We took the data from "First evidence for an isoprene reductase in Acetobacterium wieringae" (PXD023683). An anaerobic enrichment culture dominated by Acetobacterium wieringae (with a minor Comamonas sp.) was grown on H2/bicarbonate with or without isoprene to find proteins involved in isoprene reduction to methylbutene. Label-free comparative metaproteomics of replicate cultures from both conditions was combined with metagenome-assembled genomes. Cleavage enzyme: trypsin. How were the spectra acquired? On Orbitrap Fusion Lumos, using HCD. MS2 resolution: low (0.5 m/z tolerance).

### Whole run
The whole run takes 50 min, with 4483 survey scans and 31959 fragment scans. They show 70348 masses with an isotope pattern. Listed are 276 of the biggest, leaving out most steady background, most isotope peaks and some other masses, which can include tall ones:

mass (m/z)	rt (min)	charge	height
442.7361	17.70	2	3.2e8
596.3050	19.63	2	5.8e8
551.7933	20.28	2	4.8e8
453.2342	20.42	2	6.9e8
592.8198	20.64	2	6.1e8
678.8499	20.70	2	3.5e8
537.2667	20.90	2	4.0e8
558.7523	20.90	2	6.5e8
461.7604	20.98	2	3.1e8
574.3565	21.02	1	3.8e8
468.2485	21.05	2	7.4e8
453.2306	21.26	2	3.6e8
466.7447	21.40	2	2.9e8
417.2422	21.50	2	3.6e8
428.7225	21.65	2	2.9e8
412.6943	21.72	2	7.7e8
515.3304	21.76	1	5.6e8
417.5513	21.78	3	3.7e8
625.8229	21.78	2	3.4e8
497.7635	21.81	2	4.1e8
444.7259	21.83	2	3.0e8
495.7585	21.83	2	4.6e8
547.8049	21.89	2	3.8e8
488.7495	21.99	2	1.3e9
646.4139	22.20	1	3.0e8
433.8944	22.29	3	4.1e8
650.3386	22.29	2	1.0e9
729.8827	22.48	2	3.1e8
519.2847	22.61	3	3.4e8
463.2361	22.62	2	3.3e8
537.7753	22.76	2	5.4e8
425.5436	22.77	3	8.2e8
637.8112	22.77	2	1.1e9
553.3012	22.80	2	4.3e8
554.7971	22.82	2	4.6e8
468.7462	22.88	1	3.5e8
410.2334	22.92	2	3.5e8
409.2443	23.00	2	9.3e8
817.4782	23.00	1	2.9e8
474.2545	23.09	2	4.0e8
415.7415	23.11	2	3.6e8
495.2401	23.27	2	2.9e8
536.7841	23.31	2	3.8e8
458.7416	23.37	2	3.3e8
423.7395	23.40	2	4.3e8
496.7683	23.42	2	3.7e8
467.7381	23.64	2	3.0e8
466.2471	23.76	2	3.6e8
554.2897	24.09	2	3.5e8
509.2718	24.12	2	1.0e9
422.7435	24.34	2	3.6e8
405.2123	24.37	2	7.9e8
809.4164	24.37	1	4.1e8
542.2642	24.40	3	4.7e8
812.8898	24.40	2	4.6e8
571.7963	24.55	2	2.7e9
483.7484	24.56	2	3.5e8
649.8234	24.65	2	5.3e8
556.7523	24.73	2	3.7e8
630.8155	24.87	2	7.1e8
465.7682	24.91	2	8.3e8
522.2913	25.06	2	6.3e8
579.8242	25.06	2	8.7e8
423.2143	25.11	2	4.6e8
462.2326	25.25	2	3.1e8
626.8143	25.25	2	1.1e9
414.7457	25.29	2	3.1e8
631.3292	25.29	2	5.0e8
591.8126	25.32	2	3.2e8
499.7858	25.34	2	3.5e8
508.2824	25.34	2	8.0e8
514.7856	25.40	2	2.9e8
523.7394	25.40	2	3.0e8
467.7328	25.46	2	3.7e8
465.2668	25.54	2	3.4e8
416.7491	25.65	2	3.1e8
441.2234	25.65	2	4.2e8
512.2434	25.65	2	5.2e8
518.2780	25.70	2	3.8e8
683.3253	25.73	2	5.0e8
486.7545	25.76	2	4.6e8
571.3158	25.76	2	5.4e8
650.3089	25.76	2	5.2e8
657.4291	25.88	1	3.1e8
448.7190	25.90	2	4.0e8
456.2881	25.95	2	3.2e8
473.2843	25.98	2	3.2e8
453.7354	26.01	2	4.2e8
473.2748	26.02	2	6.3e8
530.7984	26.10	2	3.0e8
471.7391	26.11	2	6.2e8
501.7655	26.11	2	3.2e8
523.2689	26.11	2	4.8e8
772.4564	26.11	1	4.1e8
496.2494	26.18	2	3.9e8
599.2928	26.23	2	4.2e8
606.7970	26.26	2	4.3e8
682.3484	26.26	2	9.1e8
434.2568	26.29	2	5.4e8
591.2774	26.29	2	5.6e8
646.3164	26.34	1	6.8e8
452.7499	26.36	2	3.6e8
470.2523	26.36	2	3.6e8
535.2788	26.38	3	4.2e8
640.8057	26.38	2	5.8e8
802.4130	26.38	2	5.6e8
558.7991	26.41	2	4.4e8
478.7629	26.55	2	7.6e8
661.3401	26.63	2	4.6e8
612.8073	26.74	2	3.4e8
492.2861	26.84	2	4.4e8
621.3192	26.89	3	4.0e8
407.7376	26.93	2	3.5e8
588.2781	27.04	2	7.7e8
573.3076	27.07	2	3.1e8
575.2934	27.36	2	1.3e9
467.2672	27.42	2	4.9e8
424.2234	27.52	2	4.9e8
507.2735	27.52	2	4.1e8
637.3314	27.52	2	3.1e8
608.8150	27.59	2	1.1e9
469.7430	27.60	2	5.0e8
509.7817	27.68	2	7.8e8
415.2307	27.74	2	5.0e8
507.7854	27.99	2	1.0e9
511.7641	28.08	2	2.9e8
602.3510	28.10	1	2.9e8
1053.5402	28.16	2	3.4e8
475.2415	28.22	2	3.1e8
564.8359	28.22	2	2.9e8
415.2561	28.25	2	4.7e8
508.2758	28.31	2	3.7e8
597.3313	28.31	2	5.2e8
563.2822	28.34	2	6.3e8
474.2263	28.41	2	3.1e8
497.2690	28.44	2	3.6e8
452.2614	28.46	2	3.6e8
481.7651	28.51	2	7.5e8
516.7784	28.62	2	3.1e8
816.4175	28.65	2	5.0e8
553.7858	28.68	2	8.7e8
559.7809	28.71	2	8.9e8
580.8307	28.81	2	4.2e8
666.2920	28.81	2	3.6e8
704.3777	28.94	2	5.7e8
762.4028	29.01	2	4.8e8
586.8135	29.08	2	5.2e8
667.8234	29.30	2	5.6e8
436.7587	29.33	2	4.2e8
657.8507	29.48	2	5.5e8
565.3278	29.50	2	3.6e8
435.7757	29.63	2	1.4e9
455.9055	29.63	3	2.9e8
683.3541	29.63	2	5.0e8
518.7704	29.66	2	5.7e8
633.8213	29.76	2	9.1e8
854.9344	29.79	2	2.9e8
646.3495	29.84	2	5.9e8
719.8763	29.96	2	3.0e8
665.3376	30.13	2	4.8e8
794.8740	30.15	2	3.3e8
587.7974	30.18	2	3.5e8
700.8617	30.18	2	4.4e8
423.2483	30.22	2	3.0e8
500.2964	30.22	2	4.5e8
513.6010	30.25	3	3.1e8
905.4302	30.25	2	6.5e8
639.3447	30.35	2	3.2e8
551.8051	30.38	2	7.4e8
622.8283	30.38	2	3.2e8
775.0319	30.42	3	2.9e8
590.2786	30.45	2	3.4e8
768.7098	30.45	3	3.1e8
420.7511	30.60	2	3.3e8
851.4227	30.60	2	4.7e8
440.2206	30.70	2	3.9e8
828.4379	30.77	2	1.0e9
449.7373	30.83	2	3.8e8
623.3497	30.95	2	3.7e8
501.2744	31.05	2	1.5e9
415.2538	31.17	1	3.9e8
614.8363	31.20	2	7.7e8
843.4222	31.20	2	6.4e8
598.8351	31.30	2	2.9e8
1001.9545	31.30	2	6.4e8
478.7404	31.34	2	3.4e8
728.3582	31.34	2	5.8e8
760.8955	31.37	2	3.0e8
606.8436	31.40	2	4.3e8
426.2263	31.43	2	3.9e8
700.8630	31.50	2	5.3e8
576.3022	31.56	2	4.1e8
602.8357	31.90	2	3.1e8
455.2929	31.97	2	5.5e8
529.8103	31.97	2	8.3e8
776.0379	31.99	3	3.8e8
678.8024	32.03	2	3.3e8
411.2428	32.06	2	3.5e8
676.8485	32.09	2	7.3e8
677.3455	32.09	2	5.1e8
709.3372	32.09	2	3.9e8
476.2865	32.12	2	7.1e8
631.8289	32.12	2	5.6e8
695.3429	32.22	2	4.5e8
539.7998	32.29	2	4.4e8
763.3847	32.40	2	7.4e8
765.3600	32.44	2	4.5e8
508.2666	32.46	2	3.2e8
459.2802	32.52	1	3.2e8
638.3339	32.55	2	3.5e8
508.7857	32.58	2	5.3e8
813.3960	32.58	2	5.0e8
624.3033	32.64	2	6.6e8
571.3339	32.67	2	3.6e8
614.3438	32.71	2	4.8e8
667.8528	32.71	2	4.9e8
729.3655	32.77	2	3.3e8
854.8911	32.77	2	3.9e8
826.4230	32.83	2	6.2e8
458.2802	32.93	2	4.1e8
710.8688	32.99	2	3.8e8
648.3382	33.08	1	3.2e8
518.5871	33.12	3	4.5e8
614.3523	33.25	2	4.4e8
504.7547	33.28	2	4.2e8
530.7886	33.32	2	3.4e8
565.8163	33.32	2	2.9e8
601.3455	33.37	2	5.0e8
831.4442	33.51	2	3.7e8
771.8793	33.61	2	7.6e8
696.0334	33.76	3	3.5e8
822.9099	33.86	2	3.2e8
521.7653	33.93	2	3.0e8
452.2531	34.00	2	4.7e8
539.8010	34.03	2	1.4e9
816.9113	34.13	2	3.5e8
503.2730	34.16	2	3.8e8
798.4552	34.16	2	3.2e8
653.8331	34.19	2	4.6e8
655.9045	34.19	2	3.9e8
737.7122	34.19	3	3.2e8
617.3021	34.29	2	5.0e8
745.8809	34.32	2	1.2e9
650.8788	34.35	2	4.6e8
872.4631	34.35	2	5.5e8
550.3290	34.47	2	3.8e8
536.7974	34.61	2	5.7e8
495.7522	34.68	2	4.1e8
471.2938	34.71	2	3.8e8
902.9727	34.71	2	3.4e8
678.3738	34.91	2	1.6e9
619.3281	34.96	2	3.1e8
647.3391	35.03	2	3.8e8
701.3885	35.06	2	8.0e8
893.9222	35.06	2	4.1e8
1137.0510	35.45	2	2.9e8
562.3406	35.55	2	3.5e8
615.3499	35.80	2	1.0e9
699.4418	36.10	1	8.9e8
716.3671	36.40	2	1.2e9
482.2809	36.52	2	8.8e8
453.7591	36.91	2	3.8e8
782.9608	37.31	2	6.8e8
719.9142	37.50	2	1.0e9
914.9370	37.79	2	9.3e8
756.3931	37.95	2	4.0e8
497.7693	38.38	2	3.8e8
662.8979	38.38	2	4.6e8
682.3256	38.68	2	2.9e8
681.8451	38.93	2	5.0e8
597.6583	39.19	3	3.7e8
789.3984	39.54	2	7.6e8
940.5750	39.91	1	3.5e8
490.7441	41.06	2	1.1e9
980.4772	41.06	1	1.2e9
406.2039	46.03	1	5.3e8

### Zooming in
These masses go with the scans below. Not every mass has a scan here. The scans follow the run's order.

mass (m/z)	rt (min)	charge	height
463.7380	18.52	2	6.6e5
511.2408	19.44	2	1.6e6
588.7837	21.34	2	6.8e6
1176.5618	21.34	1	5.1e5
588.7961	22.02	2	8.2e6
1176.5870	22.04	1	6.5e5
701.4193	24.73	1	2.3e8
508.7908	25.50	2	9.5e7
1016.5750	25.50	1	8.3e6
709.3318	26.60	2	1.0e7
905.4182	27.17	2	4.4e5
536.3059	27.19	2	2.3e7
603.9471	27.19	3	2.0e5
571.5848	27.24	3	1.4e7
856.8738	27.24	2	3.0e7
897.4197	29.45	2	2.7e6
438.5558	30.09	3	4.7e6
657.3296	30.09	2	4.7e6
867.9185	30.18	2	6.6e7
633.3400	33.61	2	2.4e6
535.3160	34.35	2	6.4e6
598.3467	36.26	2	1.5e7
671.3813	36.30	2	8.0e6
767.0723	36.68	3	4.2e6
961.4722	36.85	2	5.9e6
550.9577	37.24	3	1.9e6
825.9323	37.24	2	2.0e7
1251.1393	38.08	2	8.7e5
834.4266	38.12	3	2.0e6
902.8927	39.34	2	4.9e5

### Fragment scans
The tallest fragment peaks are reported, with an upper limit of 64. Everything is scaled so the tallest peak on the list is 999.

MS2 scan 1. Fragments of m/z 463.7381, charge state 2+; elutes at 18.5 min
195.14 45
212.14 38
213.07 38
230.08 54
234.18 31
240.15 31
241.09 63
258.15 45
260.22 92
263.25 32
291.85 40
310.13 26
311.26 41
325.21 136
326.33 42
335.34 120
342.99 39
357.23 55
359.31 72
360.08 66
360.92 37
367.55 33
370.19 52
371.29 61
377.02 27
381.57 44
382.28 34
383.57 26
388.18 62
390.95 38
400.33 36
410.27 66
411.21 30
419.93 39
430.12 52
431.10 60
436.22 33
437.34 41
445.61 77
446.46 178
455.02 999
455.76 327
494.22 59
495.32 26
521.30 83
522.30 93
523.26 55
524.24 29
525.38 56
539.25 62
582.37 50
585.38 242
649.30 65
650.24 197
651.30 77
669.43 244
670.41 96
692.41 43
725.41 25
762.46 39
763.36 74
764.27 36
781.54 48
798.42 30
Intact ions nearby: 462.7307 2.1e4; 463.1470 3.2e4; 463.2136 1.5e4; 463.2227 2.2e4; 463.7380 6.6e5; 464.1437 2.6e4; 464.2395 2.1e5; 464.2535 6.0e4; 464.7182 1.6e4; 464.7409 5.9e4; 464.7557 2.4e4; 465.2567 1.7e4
Best match: QESGHQLK, high
Identified fragments:
ion	m/z
y2	260.22
y3	388.18
y4	525.38
y5	582.37
y6	669.43
y6 2+	335.34
y7	798.42
b2	258.15
b5	539.25
y3-NH3	371.29
b2-H2O	240.15
b2-NH3	241.09
b5-H2O	521.30
b5-NH3	522.30
b6-H2O	649.30
b6-NH3	650.24
b7-H2O	762.46
b7-NH3	763.36
a2	230.08
precursor-H2O 2+	455.02
y6 iso1	670.41
b7-NH3 iso1	764.27

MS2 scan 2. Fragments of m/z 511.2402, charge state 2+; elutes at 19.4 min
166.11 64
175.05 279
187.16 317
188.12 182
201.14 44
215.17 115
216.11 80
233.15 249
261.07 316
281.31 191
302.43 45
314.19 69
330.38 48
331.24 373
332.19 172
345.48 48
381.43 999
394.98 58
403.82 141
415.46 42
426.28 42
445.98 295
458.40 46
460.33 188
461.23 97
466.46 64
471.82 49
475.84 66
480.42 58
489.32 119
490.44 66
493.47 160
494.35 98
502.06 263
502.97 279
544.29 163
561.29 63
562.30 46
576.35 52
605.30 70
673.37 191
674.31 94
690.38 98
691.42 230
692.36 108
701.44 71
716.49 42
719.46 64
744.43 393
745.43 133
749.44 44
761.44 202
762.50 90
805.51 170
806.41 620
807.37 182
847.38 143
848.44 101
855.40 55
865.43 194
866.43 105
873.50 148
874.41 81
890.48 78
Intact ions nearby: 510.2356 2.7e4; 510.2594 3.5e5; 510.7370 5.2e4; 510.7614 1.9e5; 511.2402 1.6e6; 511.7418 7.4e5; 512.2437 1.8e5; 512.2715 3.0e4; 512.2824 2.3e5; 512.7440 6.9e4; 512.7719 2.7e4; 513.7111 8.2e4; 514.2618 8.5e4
Best match: MEAETERR, high
Identified fragments:
ion	m/z
y1	175.05
y2	331.24
y3	460.33
y4	561.29
y4 2+	281.31
y5	690.38
y6	761.44
y6 2+	381.43
y7	890.48
y7 2+	445.98
b2	261.07
b3	332.19
b6	691.42
b7	847.38
y6-NH3	744.43
a2	233.15
y4-NH3 or b5-H2O	544.29
y5-NH3 or b6-H2O	673.37
b6 iso1	692.36
y6-NH3 iso1	745.43
y6 iso1	762.50
b7 iso1	848.44

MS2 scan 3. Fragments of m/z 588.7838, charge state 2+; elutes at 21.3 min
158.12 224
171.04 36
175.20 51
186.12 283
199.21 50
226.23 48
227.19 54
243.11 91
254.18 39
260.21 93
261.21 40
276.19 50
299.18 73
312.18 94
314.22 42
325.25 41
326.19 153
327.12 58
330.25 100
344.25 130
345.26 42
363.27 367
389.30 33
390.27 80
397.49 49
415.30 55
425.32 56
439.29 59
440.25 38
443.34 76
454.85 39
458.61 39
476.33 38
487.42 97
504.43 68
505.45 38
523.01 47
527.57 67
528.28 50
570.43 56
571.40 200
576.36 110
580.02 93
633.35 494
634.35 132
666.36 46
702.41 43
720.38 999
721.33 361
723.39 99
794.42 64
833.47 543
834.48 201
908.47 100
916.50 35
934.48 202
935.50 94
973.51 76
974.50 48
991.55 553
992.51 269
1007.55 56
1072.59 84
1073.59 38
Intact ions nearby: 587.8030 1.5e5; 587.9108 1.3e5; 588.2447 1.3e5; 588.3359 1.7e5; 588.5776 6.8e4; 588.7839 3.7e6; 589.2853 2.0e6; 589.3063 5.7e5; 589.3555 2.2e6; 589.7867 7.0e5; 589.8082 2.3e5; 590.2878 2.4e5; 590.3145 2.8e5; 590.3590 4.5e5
Best match: NAGTLSGGESQR, high
Identified fragments:
ion	m/z
y1	175.20
y3	390.27
y5	576.36
y6	633.35
y7	720.38
y8	833.47
y9	934.48
y10	991.55
b2	186.12
b3	243.11
b4	344.25
y7-H2O	702.41
y9-H2O	916.50
y10-H2O	973.51
y10-H2O 2+	487.42
b3-NH3	226.23
b4-H2O	326.19
b5-H2O	439.29
a2 or y1-NH3	158.12
precursor-H2O 2+	580.02
y6 iso1	634.35
y7 iso1	721.33
y8 iso1	834.48
y9 iso1	935.50
y10 iso1	992.51

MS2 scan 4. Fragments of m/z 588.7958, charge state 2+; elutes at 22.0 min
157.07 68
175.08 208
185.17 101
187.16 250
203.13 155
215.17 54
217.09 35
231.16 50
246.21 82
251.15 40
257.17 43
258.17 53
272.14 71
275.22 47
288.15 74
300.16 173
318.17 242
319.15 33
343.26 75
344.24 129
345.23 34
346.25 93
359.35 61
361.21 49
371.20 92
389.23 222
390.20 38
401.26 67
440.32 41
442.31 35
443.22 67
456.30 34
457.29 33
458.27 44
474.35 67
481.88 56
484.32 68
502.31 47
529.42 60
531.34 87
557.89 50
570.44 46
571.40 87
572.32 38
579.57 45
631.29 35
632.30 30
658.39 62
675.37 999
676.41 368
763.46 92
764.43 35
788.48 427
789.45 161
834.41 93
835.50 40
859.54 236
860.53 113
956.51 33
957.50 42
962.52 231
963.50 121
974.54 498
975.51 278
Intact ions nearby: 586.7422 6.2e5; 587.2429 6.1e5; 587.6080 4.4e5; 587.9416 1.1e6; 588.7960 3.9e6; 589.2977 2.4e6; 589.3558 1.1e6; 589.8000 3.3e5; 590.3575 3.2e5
Best match: TTDALSGGQAQK, high
Identified fragments:
ion	m/z
y2	275.22
y3	346.25
y5	531.34
y7	675.37
y8	788.48
y9	859.54
y10	974.54
b2	203.13
b3	318.17
b4	389.23
b5	502.31
y2-H2O	257.17
y2-NH3	258.17
y4-H2O	456.30
y7-NH3	658.39
y10-H2O	956.51
y10-NH3	957.50
b2-H2O	185.17
b3-H2O	300.16
b4-H2O	371.20
b5-H2O	484.32
a2	175.08
a4	361.21
b6-H2O or y6-NH3	571.40
b4 iso1	390.20
y7 iso1	676.41
y8 iso1	789.45
y9 iso1	860.53
y10 iso1	975.51

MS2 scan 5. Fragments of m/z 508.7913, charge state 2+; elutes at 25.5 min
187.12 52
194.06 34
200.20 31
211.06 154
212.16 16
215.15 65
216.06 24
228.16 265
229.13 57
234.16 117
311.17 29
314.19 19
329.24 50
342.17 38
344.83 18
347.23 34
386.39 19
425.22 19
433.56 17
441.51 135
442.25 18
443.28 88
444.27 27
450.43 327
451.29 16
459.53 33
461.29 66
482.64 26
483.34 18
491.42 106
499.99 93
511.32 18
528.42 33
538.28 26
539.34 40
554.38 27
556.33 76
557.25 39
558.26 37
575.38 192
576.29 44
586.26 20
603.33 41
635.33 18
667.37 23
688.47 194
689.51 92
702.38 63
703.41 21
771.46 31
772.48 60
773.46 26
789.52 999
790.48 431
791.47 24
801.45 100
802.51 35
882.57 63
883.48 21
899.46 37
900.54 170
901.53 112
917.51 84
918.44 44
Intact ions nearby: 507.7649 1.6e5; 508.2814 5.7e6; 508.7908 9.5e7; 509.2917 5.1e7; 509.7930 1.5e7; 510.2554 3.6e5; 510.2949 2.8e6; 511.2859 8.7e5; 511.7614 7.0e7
Best match: VQTLNNISK, high
Identified fragments:
ion	m/z
y2	234.16
y3	347.23
y4	461.29
y5	575.38
y6	688.47
y7	789.52
y8	917.51
b2	228.16
b4	442.25
b5	556.33
y4-H2O	443.28
y7-H2O	771.46
y7-NH3	772.48
y8-H2O	899.46
y8-NH3	900.54
y8-H2O 2+	450.43
b2-NH3	211.06
b3-H2O	311.17
b4-NH3	425.22
b5-H2O	538.28
b5-NH3	539.34
a2	200.20
precursor-H2O 2+	499.99
y5 iso1	576.29
y6 iso1	689.51
y7-NH3 iso1	773.46
y7 iso1	790.48
y8-NH3 iso1	901.53
y8 iso1	918.44

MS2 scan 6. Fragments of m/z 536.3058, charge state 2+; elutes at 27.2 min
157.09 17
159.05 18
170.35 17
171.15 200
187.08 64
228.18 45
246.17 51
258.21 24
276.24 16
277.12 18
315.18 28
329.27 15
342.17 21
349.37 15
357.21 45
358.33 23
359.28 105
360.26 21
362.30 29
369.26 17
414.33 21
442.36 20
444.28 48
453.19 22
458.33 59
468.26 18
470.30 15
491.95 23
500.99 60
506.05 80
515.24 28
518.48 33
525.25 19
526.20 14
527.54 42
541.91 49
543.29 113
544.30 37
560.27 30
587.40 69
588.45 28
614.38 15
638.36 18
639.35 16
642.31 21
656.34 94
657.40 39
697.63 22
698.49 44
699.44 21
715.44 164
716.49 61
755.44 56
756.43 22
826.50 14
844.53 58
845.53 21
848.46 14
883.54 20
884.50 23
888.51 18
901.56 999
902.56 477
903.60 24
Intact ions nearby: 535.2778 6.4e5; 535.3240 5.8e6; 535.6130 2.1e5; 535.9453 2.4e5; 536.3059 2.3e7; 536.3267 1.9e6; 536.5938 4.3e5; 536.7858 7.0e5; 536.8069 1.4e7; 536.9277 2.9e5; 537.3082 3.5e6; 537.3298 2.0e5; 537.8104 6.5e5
Best match: AVGEQEVIVK, high
Identified fragments:
ion	m/z
y2	246.17
y3	359.28
y4	458.33
y5	587.40
y6	715.44
y7	844.53
y8	901.56
b2	171.15
b4	357.21
y3-NH3	342.17
y6-NH3	698.49
y8-NH3	884.50
y3 iso1	360.26
y5 iso1	588.45
y6-NH3 iso1	699.44
y6 iso1	716.49
y7 iso1	845.53
y8 iso1	902.56

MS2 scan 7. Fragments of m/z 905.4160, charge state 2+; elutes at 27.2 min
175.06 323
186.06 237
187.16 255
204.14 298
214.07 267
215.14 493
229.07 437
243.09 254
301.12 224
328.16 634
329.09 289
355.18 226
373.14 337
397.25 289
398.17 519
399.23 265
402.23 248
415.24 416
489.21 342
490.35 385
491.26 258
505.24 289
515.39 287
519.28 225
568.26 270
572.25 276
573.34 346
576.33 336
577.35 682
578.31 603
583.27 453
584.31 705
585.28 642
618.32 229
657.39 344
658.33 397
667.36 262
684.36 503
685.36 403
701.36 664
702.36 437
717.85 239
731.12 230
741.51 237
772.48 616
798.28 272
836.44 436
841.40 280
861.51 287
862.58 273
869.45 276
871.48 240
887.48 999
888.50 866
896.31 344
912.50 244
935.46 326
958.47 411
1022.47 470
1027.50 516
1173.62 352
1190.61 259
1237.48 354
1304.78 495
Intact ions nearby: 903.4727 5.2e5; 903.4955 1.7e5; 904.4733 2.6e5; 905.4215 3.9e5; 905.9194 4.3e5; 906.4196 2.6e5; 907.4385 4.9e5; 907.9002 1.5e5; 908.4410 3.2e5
Best match: IEENSSQSVAM(ox)LSENR, fairly high
Identified fragments:
ion	m/z
y1	175.06
y4	505.24
y5	618.32
y7	836.44
y8	935.46
y9	1022.47
y11	1237.48
b2	243.09
b5	573.34
b10-H2O	1027.50
a2	215.14
precursor-H2O 2+	896.31

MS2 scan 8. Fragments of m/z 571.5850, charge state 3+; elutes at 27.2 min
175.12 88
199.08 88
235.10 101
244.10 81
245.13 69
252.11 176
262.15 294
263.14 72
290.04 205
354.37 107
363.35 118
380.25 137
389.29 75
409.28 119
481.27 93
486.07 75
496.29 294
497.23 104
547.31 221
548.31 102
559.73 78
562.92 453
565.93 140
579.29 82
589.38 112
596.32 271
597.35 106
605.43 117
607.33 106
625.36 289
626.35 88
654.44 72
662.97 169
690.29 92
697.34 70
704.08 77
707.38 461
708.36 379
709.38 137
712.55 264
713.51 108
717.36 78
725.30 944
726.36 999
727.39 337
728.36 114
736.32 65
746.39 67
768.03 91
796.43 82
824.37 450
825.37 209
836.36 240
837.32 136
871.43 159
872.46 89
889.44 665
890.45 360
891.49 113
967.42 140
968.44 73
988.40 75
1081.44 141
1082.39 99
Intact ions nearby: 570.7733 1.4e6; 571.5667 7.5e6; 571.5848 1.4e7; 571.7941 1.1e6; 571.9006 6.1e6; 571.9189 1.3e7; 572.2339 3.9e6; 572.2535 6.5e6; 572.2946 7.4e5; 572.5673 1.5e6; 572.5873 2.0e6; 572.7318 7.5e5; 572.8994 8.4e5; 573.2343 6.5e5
Best match: NHQTDEVYTESFDK, high
Identified fragments:
ion	m/z
y2	262.15
y3	409.28
y4	496.29
y5	625.36
y6	726.36
y7	889.44
y8	988.40
y9 2+	559.73
b2	252.11
b3	380.25
b4	481.27
b5	596.32
b6	725.30
b6 2+	363.35
b7	824.37
y5-H2O	607.33
y7-H2O	871.43
b2-NH3	235.10
b6-H2O	707.38
b12-H2O 2+	717.36
a6	697.34
precursor-H2O 3+	565.93
y4 iso1	497.23
b5 iso1	597.35
y5 iso1	626.35
y6 iso1	727.39
b7 iso1	825.37
y7-H2O iso1	872.46
y7 iso1	890.45

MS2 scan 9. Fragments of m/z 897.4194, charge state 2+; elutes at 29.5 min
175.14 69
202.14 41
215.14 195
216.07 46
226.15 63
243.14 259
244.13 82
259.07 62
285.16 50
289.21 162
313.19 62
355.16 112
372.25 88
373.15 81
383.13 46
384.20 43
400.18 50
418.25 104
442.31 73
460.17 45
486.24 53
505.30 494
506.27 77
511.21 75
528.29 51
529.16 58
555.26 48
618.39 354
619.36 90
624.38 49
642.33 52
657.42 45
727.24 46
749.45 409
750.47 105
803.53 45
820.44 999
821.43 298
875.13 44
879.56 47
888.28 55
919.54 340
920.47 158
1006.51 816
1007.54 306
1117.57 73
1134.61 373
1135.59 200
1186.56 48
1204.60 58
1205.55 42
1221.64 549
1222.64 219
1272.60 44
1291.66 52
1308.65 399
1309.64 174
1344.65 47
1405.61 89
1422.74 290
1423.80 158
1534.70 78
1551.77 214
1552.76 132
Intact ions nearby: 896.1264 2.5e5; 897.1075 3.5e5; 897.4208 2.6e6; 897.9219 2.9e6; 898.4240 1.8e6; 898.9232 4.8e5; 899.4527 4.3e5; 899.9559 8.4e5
Against scan 7, this peptide measures about 15.99 Da lighter. Recurring here: scan 7's b2, y1, y4 and y5. Moved by the same mass: scan 7's y7 to 820.44, y8 to 919.54, y9 to 1006.51, y11 to 1221.64.
Best match: IEENSSQSVAMLSENR, high
Identified fragments:
ion	m/z
y1	175.14
y2	289.21
y3	418.25
y4	505.30
y5	618.39
y6	749.45
y7	820.44
y8	919.54
y9	1006.51
y10	1134.61
y11	1221.64
y12	1308.65
y13	1422.74
y14	1551.77
b2	243.14
b3	372.25
b4	486.24
y3-H2O	400.18
y7-NH3	803.53
y10-NH3	1117.57
y11-NH3	1204.60
y12-NH3	1291.66
y13-NH3	1405.61
y14-NH3	1534.70
b2-NH3	226.15
b3-NH3	355.16
b5-H2O	555.26
b6-H2O	642.33
b12-NH3	1272.60
a2	215.14
y4 iso1	506.27
y5 iso1	619.36
y6 iso1	750.47
y7 iso1	821.43
y8 iso1	920.47
y9 iso1	1007.54
y10 iso1	1135.59
y11-NH3 iso1	1205.55
y11 iso1	1222.64
y12 iso1	1309.64
y13 iso1	1423.80
y14 iso1	1552.76

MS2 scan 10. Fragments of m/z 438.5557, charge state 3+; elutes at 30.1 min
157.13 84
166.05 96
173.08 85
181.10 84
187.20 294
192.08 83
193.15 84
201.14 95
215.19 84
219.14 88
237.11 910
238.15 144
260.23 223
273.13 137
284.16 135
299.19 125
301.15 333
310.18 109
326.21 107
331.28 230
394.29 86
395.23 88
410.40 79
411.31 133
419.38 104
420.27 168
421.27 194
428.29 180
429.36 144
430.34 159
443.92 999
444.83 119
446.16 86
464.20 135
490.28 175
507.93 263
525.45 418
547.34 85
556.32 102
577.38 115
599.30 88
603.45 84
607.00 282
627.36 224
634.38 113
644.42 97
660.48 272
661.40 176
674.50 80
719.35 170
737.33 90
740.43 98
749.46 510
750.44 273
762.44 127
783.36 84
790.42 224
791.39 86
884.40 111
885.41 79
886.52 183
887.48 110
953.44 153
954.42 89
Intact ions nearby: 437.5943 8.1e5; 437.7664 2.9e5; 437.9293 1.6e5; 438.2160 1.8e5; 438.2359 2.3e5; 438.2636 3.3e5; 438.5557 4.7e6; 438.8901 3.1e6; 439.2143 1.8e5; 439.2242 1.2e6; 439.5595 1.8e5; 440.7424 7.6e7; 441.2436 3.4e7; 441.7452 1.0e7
Best match: TYYHGDFVAIK, high
Identified fragments:
ion	m/z
y2	260.23
y3	331.28
y4	430.34
y5	577.38
y7	749.46
y8	886.52
y8 2+	443.92
y9 2+	525.45
y10 2+	607.00
b3	428.29
b6	737.33
b7	884.40
b6-H2O	719.35
a2	237.11
y7 iso1	750.44
b7 iso1	885.41
y8 iso1	887.48

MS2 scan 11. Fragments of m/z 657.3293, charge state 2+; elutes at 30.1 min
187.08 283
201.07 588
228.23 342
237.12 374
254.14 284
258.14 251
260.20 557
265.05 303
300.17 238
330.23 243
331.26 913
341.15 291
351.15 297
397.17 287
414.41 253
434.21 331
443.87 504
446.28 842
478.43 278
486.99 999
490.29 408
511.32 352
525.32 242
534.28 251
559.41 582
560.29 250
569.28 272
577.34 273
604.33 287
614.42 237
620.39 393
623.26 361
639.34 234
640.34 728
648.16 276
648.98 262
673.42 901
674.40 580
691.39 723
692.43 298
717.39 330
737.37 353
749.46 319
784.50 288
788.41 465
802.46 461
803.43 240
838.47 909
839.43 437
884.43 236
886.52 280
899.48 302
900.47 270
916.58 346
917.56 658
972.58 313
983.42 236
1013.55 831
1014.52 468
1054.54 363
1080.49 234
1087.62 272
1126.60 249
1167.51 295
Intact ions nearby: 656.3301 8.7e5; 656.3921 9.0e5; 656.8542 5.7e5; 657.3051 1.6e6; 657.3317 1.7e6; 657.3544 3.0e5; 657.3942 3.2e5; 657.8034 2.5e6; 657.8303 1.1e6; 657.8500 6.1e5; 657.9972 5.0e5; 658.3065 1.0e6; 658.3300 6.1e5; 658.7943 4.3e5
The same neutral mass as scan 10, at another charge and at about the same time. Shared peaks include that scan's b7, y2, y3, y5, y7, y8, y8 2+ and y9 2+.
Best match: TYYHGDFVAIK, high
Identified fragments:
ion	m/z
y2	260.20
y3	331.26
y5	577.34
y7	749.46
y8	886.52
y8 2+	443.87
y9 2+	525.32
b2	265.05
b6	737.37
b7	884.43
b8	983.42
b9	1054.54
b10	1167.51
b5-H2O	604.33
a2	237.12

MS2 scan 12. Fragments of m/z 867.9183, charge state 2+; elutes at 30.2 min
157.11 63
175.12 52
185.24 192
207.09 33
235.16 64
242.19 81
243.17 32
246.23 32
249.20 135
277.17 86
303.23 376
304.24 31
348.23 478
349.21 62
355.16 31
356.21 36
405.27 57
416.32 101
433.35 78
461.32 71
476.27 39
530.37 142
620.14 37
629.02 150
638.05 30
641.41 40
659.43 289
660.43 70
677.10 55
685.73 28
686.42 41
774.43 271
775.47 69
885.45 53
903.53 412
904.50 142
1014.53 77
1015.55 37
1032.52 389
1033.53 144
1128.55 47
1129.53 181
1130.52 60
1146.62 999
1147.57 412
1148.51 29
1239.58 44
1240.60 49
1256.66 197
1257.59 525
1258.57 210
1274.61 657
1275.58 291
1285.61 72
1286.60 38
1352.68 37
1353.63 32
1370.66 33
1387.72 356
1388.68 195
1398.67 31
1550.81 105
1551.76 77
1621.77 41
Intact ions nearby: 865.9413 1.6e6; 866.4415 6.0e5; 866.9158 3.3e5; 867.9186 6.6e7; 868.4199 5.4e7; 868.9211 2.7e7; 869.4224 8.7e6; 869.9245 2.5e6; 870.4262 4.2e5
Best match: IAYLQNEEDENIGAR, high
Identified fragments:
ion	m/z
y1	175.12
y2	246.23
y3	303.23
y4	416.32
y5	530.37
y6	659.43
y7	774.43
y8	903.53
y9	1032.52
y10	1146.62
y11	1274.61
y11 2+	638.05
y12	1387.72
y13	1550.81
y14	1621.77
b2	185.24
b3	348.23
b4	461.32
y6-H2O	641.41
y8-H2O	885.45
y9-H2O	1014.53
y10-H2O	1128.55
y10-NH3	1129.53
y11-H2O	1256.66
y11-NH3	1257.59
y11-H2O 2+	629.02
y12-NH3	1370.66
b6-NH3	686.42
a4	433.35
y6 iso1	660.43
y7 iso1	775.47
y8 iso1	904.50
y9 iso1	1033.53
y10-NH3 iso1	1130.52
y10 iso1	1147.57
y11-NH3 iso1	1258.57
y11 iso1	1275.58
y12 iso1	1388.68
y13 iso1	1551.76

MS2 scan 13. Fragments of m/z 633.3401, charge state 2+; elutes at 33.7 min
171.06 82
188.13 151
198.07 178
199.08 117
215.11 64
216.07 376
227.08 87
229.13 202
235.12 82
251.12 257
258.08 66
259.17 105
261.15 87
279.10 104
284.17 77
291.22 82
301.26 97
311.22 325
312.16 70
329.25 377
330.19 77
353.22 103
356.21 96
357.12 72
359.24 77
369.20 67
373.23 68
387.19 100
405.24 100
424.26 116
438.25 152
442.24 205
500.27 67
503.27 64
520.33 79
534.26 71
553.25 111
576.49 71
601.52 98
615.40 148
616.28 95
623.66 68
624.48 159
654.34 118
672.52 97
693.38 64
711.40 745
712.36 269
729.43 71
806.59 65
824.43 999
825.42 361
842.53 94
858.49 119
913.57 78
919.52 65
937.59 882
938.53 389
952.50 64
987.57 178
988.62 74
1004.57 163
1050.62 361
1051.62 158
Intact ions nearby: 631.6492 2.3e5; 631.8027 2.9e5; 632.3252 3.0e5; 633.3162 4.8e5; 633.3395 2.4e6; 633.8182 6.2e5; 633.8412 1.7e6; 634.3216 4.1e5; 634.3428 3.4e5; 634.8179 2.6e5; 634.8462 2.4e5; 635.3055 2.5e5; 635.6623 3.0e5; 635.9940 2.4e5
Best match: NTIIIGTDFSGK, high
Identified fragments:
ion	m/z
y3	291.22
y4	438.25
y5	553.25
y6	654.34
y7	711.40
y7 2+	356.21
y8	824.43
y9	937.59
y10	1050.62
y11 2+	576.49
b2	216.07
b3	329.25
b4	442.24
y7-H2O	693.38
y9-H2O	919.52
b2-H2O	198.07
b3-H2O	311.22
b4-H2O	424.26
a2	188.13
a3	301.26
precursor-H2O 2+	624.48
y7 iso1	712.36
y8 iso1	825.42
y9 iso1	938.53
y10 iso1	1051.62

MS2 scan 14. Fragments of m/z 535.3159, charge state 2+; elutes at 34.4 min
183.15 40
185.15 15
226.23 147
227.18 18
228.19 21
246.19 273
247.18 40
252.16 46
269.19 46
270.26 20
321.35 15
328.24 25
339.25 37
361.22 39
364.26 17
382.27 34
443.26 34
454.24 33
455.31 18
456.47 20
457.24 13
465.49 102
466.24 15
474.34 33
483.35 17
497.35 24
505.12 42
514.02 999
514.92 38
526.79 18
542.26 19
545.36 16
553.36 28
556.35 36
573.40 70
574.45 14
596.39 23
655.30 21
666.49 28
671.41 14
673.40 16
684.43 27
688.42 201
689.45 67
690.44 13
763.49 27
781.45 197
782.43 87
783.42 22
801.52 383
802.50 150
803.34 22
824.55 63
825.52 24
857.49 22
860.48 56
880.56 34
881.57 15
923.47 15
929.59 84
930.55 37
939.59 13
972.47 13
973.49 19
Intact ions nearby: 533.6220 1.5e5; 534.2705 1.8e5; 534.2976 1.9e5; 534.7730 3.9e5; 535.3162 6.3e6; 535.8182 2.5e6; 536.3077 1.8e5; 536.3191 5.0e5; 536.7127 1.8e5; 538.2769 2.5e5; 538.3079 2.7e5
Best match: (carb)-PKIDVLDVK, fairly high
Identified fragments:
ion	m/z
y2	246.19
y3	361.22
y4	474.34
y5	573.40
y6	688.42
y7	801.52
y8	929.59
y8 2+	465.49
b2	269.19
b3	382.27
b4	497.35
b5	596.39
b7	824.55
y2-H2O	228.19
y5-NH3	556.35
b2-NH3	252.16
y5 iso1	574.45
y6 iso1	689.45
y7 iso1	802.50
b7 iso1	825.52
y8 iso1	930.55

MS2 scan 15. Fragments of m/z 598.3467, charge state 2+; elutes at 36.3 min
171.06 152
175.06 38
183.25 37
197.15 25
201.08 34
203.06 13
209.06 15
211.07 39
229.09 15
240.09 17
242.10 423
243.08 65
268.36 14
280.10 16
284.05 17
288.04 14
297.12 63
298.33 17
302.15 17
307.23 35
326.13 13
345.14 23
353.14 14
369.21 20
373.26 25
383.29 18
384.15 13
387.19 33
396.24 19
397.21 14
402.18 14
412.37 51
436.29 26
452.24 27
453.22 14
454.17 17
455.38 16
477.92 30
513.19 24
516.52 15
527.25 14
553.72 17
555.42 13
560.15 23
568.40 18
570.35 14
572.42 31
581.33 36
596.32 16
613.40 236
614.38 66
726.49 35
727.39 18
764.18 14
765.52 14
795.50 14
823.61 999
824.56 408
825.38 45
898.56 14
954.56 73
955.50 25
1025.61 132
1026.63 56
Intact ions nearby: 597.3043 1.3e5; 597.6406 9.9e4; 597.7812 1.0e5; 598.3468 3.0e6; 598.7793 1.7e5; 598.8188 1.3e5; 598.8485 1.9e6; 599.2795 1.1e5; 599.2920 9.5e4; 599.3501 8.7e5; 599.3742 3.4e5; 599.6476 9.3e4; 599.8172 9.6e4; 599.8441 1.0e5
Best match: VAAMPIPEVIR, high
Identified fragments:
ion	m/z
y1	175.06
y3	387.19
y5	613.40
y5 2+	307.23
y6	726.49
y7	823.61
y7 2+	412.37
y8	954.56
y8 2+	477.92
y9	1025.61
b2	171.06
b3	242.10
b4	373.26
b5-H2O	452.24
a4	345.14
y5 iso1	614.38
y6 iso1	727.39
y7 iso1	824.56
y8 iso1	955.50
y9 iso1	1026.63

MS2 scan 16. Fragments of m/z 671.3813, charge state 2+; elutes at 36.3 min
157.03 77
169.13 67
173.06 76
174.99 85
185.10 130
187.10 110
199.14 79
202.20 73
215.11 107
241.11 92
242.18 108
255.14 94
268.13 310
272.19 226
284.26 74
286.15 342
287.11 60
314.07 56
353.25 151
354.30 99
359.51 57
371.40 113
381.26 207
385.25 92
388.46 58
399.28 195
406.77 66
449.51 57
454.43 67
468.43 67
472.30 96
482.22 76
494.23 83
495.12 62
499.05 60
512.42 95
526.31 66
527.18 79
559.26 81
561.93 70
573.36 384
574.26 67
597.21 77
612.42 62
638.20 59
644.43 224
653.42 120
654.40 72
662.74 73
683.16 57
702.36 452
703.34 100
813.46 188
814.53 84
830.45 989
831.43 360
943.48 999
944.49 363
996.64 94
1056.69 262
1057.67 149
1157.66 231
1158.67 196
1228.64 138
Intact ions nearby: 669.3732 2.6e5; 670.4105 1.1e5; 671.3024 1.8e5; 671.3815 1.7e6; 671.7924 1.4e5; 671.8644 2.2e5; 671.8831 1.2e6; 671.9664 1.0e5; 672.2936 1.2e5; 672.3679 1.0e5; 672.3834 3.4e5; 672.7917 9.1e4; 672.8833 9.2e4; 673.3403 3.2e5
Best match: IATLIQEGMLPR, high
Identified fragments:
ion	m/z
y1	174.99
y2	272.19
y3	385.25
y5	573.36
y6	702.36
y7	830.45
y8	943.48
y8 2+	472.30
y9	1056.69
y10	1157.66
y11	1228.64
b2	185.10
b3	286.15
b4	399.28
b5	512.42
y2-NH3	255.14
y7-NH3	813.46
y7-H2O 2+	406.77
b3-H2O	268.13
b4-H2O	381.26
b5-H2O	494.23
a6	612.42
y5 iso1	574.26
y6 iso1	703.34
y7-NH3 iso1	814.53
y7 iso1	831.43
y8 iso1	944.49
y9 iso1	1057.67
y10 iso1	1158.67

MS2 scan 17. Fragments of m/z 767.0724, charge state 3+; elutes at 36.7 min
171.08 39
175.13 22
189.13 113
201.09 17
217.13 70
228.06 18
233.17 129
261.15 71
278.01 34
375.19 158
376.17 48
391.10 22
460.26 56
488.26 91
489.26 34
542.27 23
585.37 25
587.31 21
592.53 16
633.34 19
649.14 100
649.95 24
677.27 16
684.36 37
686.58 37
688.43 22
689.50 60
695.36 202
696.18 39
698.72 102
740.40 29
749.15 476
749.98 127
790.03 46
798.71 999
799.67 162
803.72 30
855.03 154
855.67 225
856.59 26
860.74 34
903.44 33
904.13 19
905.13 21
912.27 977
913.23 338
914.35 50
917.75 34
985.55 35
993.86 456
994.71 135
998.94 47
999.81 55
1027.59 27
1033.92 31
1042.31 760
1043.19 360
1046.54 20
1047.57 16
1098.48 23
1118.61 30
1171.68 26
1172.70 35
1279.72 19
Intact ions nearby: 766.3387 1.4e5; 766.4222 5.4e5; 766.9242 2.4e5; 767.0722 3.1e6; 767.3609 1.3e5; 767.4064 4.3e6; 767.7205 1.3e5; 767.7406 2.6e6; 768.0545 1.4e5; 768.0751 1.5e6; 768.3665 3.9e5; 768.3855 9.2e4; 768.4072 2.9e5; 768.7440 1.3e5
Best match: SEPYNIVTVLRDPENVQVAR, high
Identified fragments:
ion	m/z
y1	175.13
y11 2+	649.14
y12 2+	698.72
y13 2+	749.15
y14 2+	798.71
y15 2+	855.03
y17 2+	993.86
y18 2+	1042.31
y18 3+	695.36
b2	217.13
b9-H2O	985.55
a2	189.13
y16 2+ or y8	912.27

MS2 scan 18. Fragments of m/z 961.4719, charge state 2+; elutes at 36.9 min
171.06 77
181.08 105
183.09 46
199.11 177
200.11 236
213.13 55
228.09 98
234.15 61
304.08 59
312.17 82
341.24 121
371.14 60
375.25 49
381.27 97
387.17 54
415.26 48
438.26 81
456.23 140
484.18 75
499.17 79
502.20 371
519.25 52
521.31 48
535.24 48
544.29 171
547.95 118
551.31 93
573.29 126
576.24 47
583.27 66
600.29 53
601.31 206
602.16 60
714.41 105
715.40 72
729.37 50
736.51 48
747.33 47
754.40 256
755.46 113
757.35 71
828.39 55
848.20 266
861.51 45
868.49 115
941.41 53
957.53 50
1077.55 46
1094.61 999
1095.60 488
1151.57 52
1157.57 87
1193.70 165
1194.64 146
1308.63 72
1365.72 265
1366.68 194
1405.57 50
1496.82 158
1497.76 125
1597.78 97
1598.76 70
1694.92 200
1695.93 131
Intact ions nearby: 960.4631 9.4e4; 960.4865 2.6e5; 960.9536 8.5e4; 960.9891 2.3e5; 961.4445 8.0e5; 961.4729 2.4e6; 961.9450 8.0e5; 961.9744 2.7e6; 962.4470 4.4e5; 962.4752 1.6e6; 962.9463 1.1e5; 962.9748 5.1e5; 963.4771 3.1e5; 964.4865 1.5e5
Best match: NIPTMGDVPENPIYFSK, high
Identified fragments:
ion	m/z
y2	234.15
y3	381.27
y4	544.29
y6	754.40
y7	868.49
y9	1094.61
y9 2+	547.95
y10	1193.70
y11	1308.63
y12	1365.72
y13	1496.82
y14	1597.78
y15	1694.92
y15 2+	848.20
b2	228.09
b7	729.37
b8	828.39
y6-H2O	736.51
y9-NH3	1077.55
b11-NH3	1151.57
a2	200.11
y6 iso1	755.46
y9 iso1	1095.60
y10 iso1	1194.64
y12 iso1	1366.68
y13 iso1	1497.76
y14 iso1	1598.76
y15 iso1	1695.93

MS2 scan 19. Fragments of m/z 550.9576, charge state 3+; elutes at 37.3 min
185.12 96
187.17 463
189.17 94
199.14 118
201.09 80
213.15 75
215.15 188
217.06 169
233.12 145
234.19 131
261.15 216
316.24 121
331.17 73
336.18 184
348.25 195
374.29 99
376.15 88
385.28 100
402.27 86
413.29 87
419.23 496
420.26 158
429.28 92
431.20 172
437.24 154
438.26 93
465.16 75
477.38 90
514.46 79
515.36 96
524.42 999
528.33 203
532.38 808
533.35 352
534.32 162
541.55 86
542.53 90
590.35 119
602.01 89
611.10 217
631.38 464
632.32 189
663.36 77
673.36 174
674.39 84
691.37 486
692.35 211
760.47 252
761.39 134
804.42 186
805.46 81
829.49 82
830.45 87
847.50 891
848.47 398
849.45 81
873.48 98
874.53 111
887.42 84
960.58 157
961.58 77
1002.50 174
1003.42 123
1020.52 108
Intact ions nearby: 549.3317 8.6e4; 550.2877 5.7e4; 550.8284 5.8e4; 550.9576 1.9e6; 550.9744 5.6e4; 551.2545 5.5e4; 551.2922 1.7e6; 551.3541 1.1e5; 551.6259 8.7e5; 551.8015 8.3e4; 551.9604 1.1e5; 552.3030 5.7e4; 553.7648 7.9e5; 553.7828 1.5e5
Best match: TLTDPYISEVLANSK, high
Identified fragments:
ion	m/z
y2	234.19
y3	348.25
y4	419.23
y5	532.38
y6	631.38
y7	760.47
y8	847.50
y9	960.58
y11 2+	611.10
b2	215.15
b3	316.24
b4	431.20
b5	528.33
b6	691.37
b7	804.42
b9	1020.52
y3-NH3	331.17
y4-NH3	402.27
y5-H2O	514.46
y5-NH3	515.36
y8-NH3	830.45
b4-H2O	413.29
b6-H2O	673.36
b8-H2O	873.48
b8-H2O 2+	437.24
b9-H2O	1002.50
a2	187.17
a6	663.36
y4 iso1	420.26
y5 iso1	533.35
y6 iso1	632.32
b6-H2O iso1	674.39
b6 iso1	692.35
y7 iso1	761.39
b7 iso1	805.46
y8 iso1	848.47
y9 iso1	961.58
b9-H2O iso1	1003.42

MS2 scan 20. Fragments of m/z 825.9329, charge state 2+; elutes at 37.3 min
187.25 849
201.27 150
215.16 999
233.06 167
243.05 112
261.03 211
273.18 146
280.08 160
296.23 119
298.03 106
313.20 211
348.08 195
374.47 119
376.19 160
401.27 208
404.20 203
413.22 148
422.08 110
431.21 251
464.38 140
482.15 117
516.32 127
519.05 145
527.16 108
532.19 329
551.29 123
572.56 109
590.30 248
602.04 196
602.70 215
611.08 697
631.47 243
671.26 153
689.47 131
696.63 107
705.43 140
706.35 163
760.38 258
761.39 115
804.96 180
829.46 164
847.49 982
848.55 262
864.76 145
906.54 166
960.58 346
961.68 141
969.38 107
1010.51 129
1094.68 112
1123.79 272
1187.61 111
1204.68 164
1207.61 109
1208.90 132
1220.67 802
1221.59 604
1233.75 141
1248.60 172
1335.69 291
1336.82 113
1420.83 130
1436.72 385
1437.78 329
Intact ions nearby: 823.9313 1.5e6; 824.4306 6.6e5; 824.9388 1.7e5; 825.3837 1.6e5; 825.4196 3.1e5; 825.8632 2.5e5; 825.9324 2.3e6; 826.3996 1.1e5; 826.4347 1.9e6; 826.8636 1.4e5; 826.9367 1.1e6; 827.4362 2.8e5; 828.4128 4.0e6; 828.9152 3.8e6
Same neutral mass as scan 19, at another charge and at about the same time. The peaks in common include scan 19's b4, y3, y5, y6, y7, y8, y9 and y11 2+.
Best match: TLTDPYISEVLANSK, high
Identified fragments:
ion	m/z
y3	348.08
y5	532.19
y6	631.47
y7	760.38
y8	847.49
y9	960.58
y11	1220.67
y11 2+	611.08
y12	1335.69
y13	1436.72
b2	215.16
b4	431.21
y4-H2O	401.27
y8-H2O	829.46
b4-H2O	413.22
a2	187.25
a11	1204.68
y7 iso1	761.39
y8 iso1	848.55
y9 iso1	961.68
y11 iso1	1221.59
y12 iso1	1336.82
y13 iso1	1437.78

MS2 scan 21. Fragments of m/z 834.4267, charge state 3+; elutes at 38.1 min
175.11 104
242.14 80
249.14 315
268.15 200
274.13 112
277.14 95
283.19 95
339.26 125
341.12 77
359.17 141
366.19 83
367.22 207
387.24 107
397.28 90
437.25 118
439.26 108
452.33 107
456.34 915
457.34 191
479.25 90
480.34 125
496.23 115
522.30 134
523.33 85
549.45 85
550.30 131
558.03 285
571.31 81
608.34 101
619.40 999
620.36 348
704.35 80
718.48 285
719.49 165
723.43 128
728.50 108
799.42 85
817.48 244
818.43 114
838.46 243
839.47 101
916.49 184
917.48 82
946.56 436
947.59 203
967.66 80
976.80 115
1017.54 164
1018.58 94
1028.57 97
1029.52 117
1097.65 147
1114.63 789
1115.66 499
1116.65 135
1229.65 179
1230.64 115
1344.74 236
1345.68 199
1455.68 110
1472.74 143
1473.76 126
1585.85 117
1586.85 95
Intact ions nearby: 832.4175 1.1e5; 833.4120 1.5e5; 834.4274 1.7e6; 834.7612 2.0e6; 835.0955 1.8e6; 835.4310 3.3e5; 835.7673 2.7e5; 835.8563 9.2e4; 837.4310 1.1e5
Best match: LYSDAPGIVLQDDPANNVYPLAR, high
Identified fragments:
ion	m/z
y1	175.11
y3	359.17
y4	456.34
y5	619.40
y6	718.48
y8	946.56
y9	1017.54
y10	1114.63
y10 2+	558.03
y11	1229.65
y12	1344.74
y13	1472.74
y14	1585.85
y18 2+	976.80
b2	277.14
b4	479.25
b5	550.30
b7	704.35
b8	817.48
b9	916.49
b10	1029.52
y3-H2O	341.12
y4-NH3	439.26
y10-NH3	1097.65
y13-NH3	1455.68
y18-H2O 2+	967.66
b8-H2O	799.42
a2	249.14
a5	522.30
y4 iso1	457.34
y5 iso1	620.36
y6 iso1	719.49
b8 iso1	818.43
b9 iso1	917.48
y8 iso1	947.59
y9 iso1	1018.58
y10 iso1	1115.66
y11 iso1	1230.64
y12 iso1	1345.68
y13 iso1	1473.76
y14 iso1	1586.85

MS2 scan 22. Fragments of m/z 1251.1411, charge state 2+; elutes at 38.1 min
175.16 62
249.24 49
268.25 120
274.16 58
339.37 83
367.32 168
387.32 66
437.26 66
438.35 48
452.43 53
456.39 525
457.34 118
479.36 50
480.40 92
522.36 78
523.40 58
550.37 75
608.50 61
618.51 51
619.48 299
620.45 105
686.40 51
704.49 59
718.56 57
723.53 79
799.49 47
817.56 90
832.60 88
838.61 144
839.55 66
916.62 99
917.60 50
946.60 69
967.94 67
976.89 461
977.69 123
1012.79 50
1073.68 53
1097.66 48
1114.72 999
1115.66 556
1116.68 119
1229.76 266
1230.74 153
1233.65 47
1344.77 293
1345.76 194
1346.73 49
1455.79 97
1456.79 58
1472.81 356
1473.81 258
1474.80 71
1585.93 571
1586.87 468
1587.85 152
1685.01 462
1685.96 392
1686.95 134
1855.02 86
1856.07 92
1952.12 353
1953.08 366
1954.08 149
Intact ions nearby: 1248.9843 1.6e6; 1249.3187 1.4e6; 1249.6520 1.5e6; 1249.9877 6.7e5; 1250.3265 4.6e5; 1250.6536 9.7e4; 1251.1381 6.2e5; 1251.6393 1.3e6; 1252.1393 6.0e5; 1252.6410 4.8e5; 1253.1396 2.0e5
Same neutral mass as scan 21, in a different charge state and at about the same time. Shared peaks include that scan's y6, y8, y10, y11, y12, y13, y14 and y18 2+.
Best match: LYSDAPGIVLQDDPANNVYPLAR, high
Identified fragments:
ion	m/z
y1	175.16
y4	456.39
y5	619.48
y6	718.56
y7	832.60
y8	946.60
y10	1114.72
y11	1229.76
y12	1344.77
y13	1472.81
y14	1585.93
y15	1685.01
y17	1855.02
y18	1952.12
y18 2+	976.89
b4	479.36
b5	550.37
b7	704.49
b8	817.56
b9	916.62
y10-NH3	1097.66
y13-NH3	1455.79
b7-H2O	686.40
b8-H2O	799.49
a2	249.24
a5	522.36
y4 iso1	457.34
y5 iso1	620.45
b9 iso1	917.60
y10 iso1	1115.66
y11 iso1	1230.74
y12 iso1	1345.76
y13 iso1	1473.81
y14 iso1	1586.87
y15 iso1	1685.96
y17 iso1	1856.07
y18 iso1	1953.08

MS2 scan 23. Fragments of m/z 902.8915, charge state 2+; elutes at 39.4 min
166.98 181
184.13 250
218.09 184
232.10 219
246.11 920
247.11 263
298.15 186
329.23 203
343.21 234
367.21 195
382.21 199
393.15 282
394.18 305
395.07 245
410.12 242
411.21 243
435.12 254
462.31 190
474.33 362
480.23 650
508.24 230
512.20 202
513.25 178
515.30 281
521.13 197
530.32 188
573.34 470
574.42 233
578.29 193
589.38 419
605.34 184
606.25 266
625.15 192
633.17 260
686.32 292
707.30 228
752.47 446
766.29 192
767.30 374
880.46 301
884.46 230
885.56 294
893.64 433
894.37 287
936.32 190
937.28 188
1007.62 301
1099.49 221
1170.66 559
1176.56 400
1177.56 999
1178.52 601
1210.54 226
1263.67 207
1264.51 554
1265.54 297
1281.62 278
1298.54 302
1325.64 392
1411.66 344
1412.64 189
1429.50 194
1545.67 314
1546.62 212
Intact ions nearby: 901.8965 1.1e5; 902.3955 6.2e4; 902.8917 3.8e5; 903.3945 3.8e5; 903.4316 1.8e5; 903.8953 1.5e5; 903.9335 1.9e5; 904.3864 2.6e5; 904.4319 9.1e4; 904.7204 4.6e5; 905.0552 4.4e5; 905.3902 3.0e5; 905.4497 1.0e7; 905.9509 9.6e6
Best match: QMGYDDDEVFMDIVK, high
Identified fragments:
ion	m/z
y2	246.11
y4	474.33
y5	605.34
y6	752.47
y10	1210.54
y11	1325.64
y13	1545.67
b4	480.23
b4-H2O	462.31
b5-NH3	578.29
b8-H2O	936.32
b12-NH3	1429.50
a2	232.10
precursor-H2O 2+	893.64
y13 iso1	1546.62

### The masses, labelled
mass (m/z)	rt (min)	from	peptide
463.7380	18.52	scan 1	QESGHQLK
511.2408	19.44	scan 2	MEAETERR
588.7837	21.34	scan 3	NAGTLSGGESQR
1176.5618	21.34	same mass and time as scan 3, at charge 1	NAGTLSGGESQR
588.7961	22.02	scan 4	TTDALSGGQAQK
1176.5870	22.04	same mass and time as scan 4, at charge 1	TTDALSGGQAQK
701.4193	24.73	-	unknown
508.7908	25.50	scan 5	VQTLNNISK
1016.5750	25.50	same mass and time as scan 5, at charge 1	VQTLNNISK
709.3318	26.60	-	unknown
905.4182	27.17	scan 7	IEENSSQSVAM(ox)LSENR
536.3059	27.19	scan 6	AVGEQEVIVK
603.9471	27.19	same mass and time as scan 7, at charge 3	IEENSSQSVAM(ox)LSENR
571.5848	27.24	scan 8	NHQTDEVYTESFDK
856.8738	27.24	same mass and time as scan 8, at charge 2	NHQTDEVYTESFDK
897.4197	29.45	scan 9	IEENSSQSVAMLSENR
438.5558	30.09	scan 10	TYYHGDFVAIK
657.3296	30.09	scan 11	TYYHGDFVAIK
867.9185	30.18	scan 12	IAYLQNEEDENIGAR
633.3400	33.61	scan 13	NTIIIGTDFSGK
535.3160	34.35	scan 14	(carb)-PKIDVLDVK
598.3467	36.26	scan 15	VAAMPIPEVIR
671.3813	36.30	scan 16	IATLIQEGMLPR
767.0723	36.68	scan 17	SEPYNIVTVLRDPENVQVAR
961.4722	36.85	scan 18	NIPTMGDVPENPIYFSK
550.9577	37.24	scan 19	TLTDPYISEVLANSK
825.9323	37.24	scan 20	TLTDPYISEVLANSK
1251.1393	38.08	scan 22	LYSDAPGIVLQDDPANNVYPLAR
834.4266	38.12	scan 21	LYSDAPGIVLQDDPANNVYPLAR
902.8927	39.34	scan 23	QMGYDDDEVFMDIVK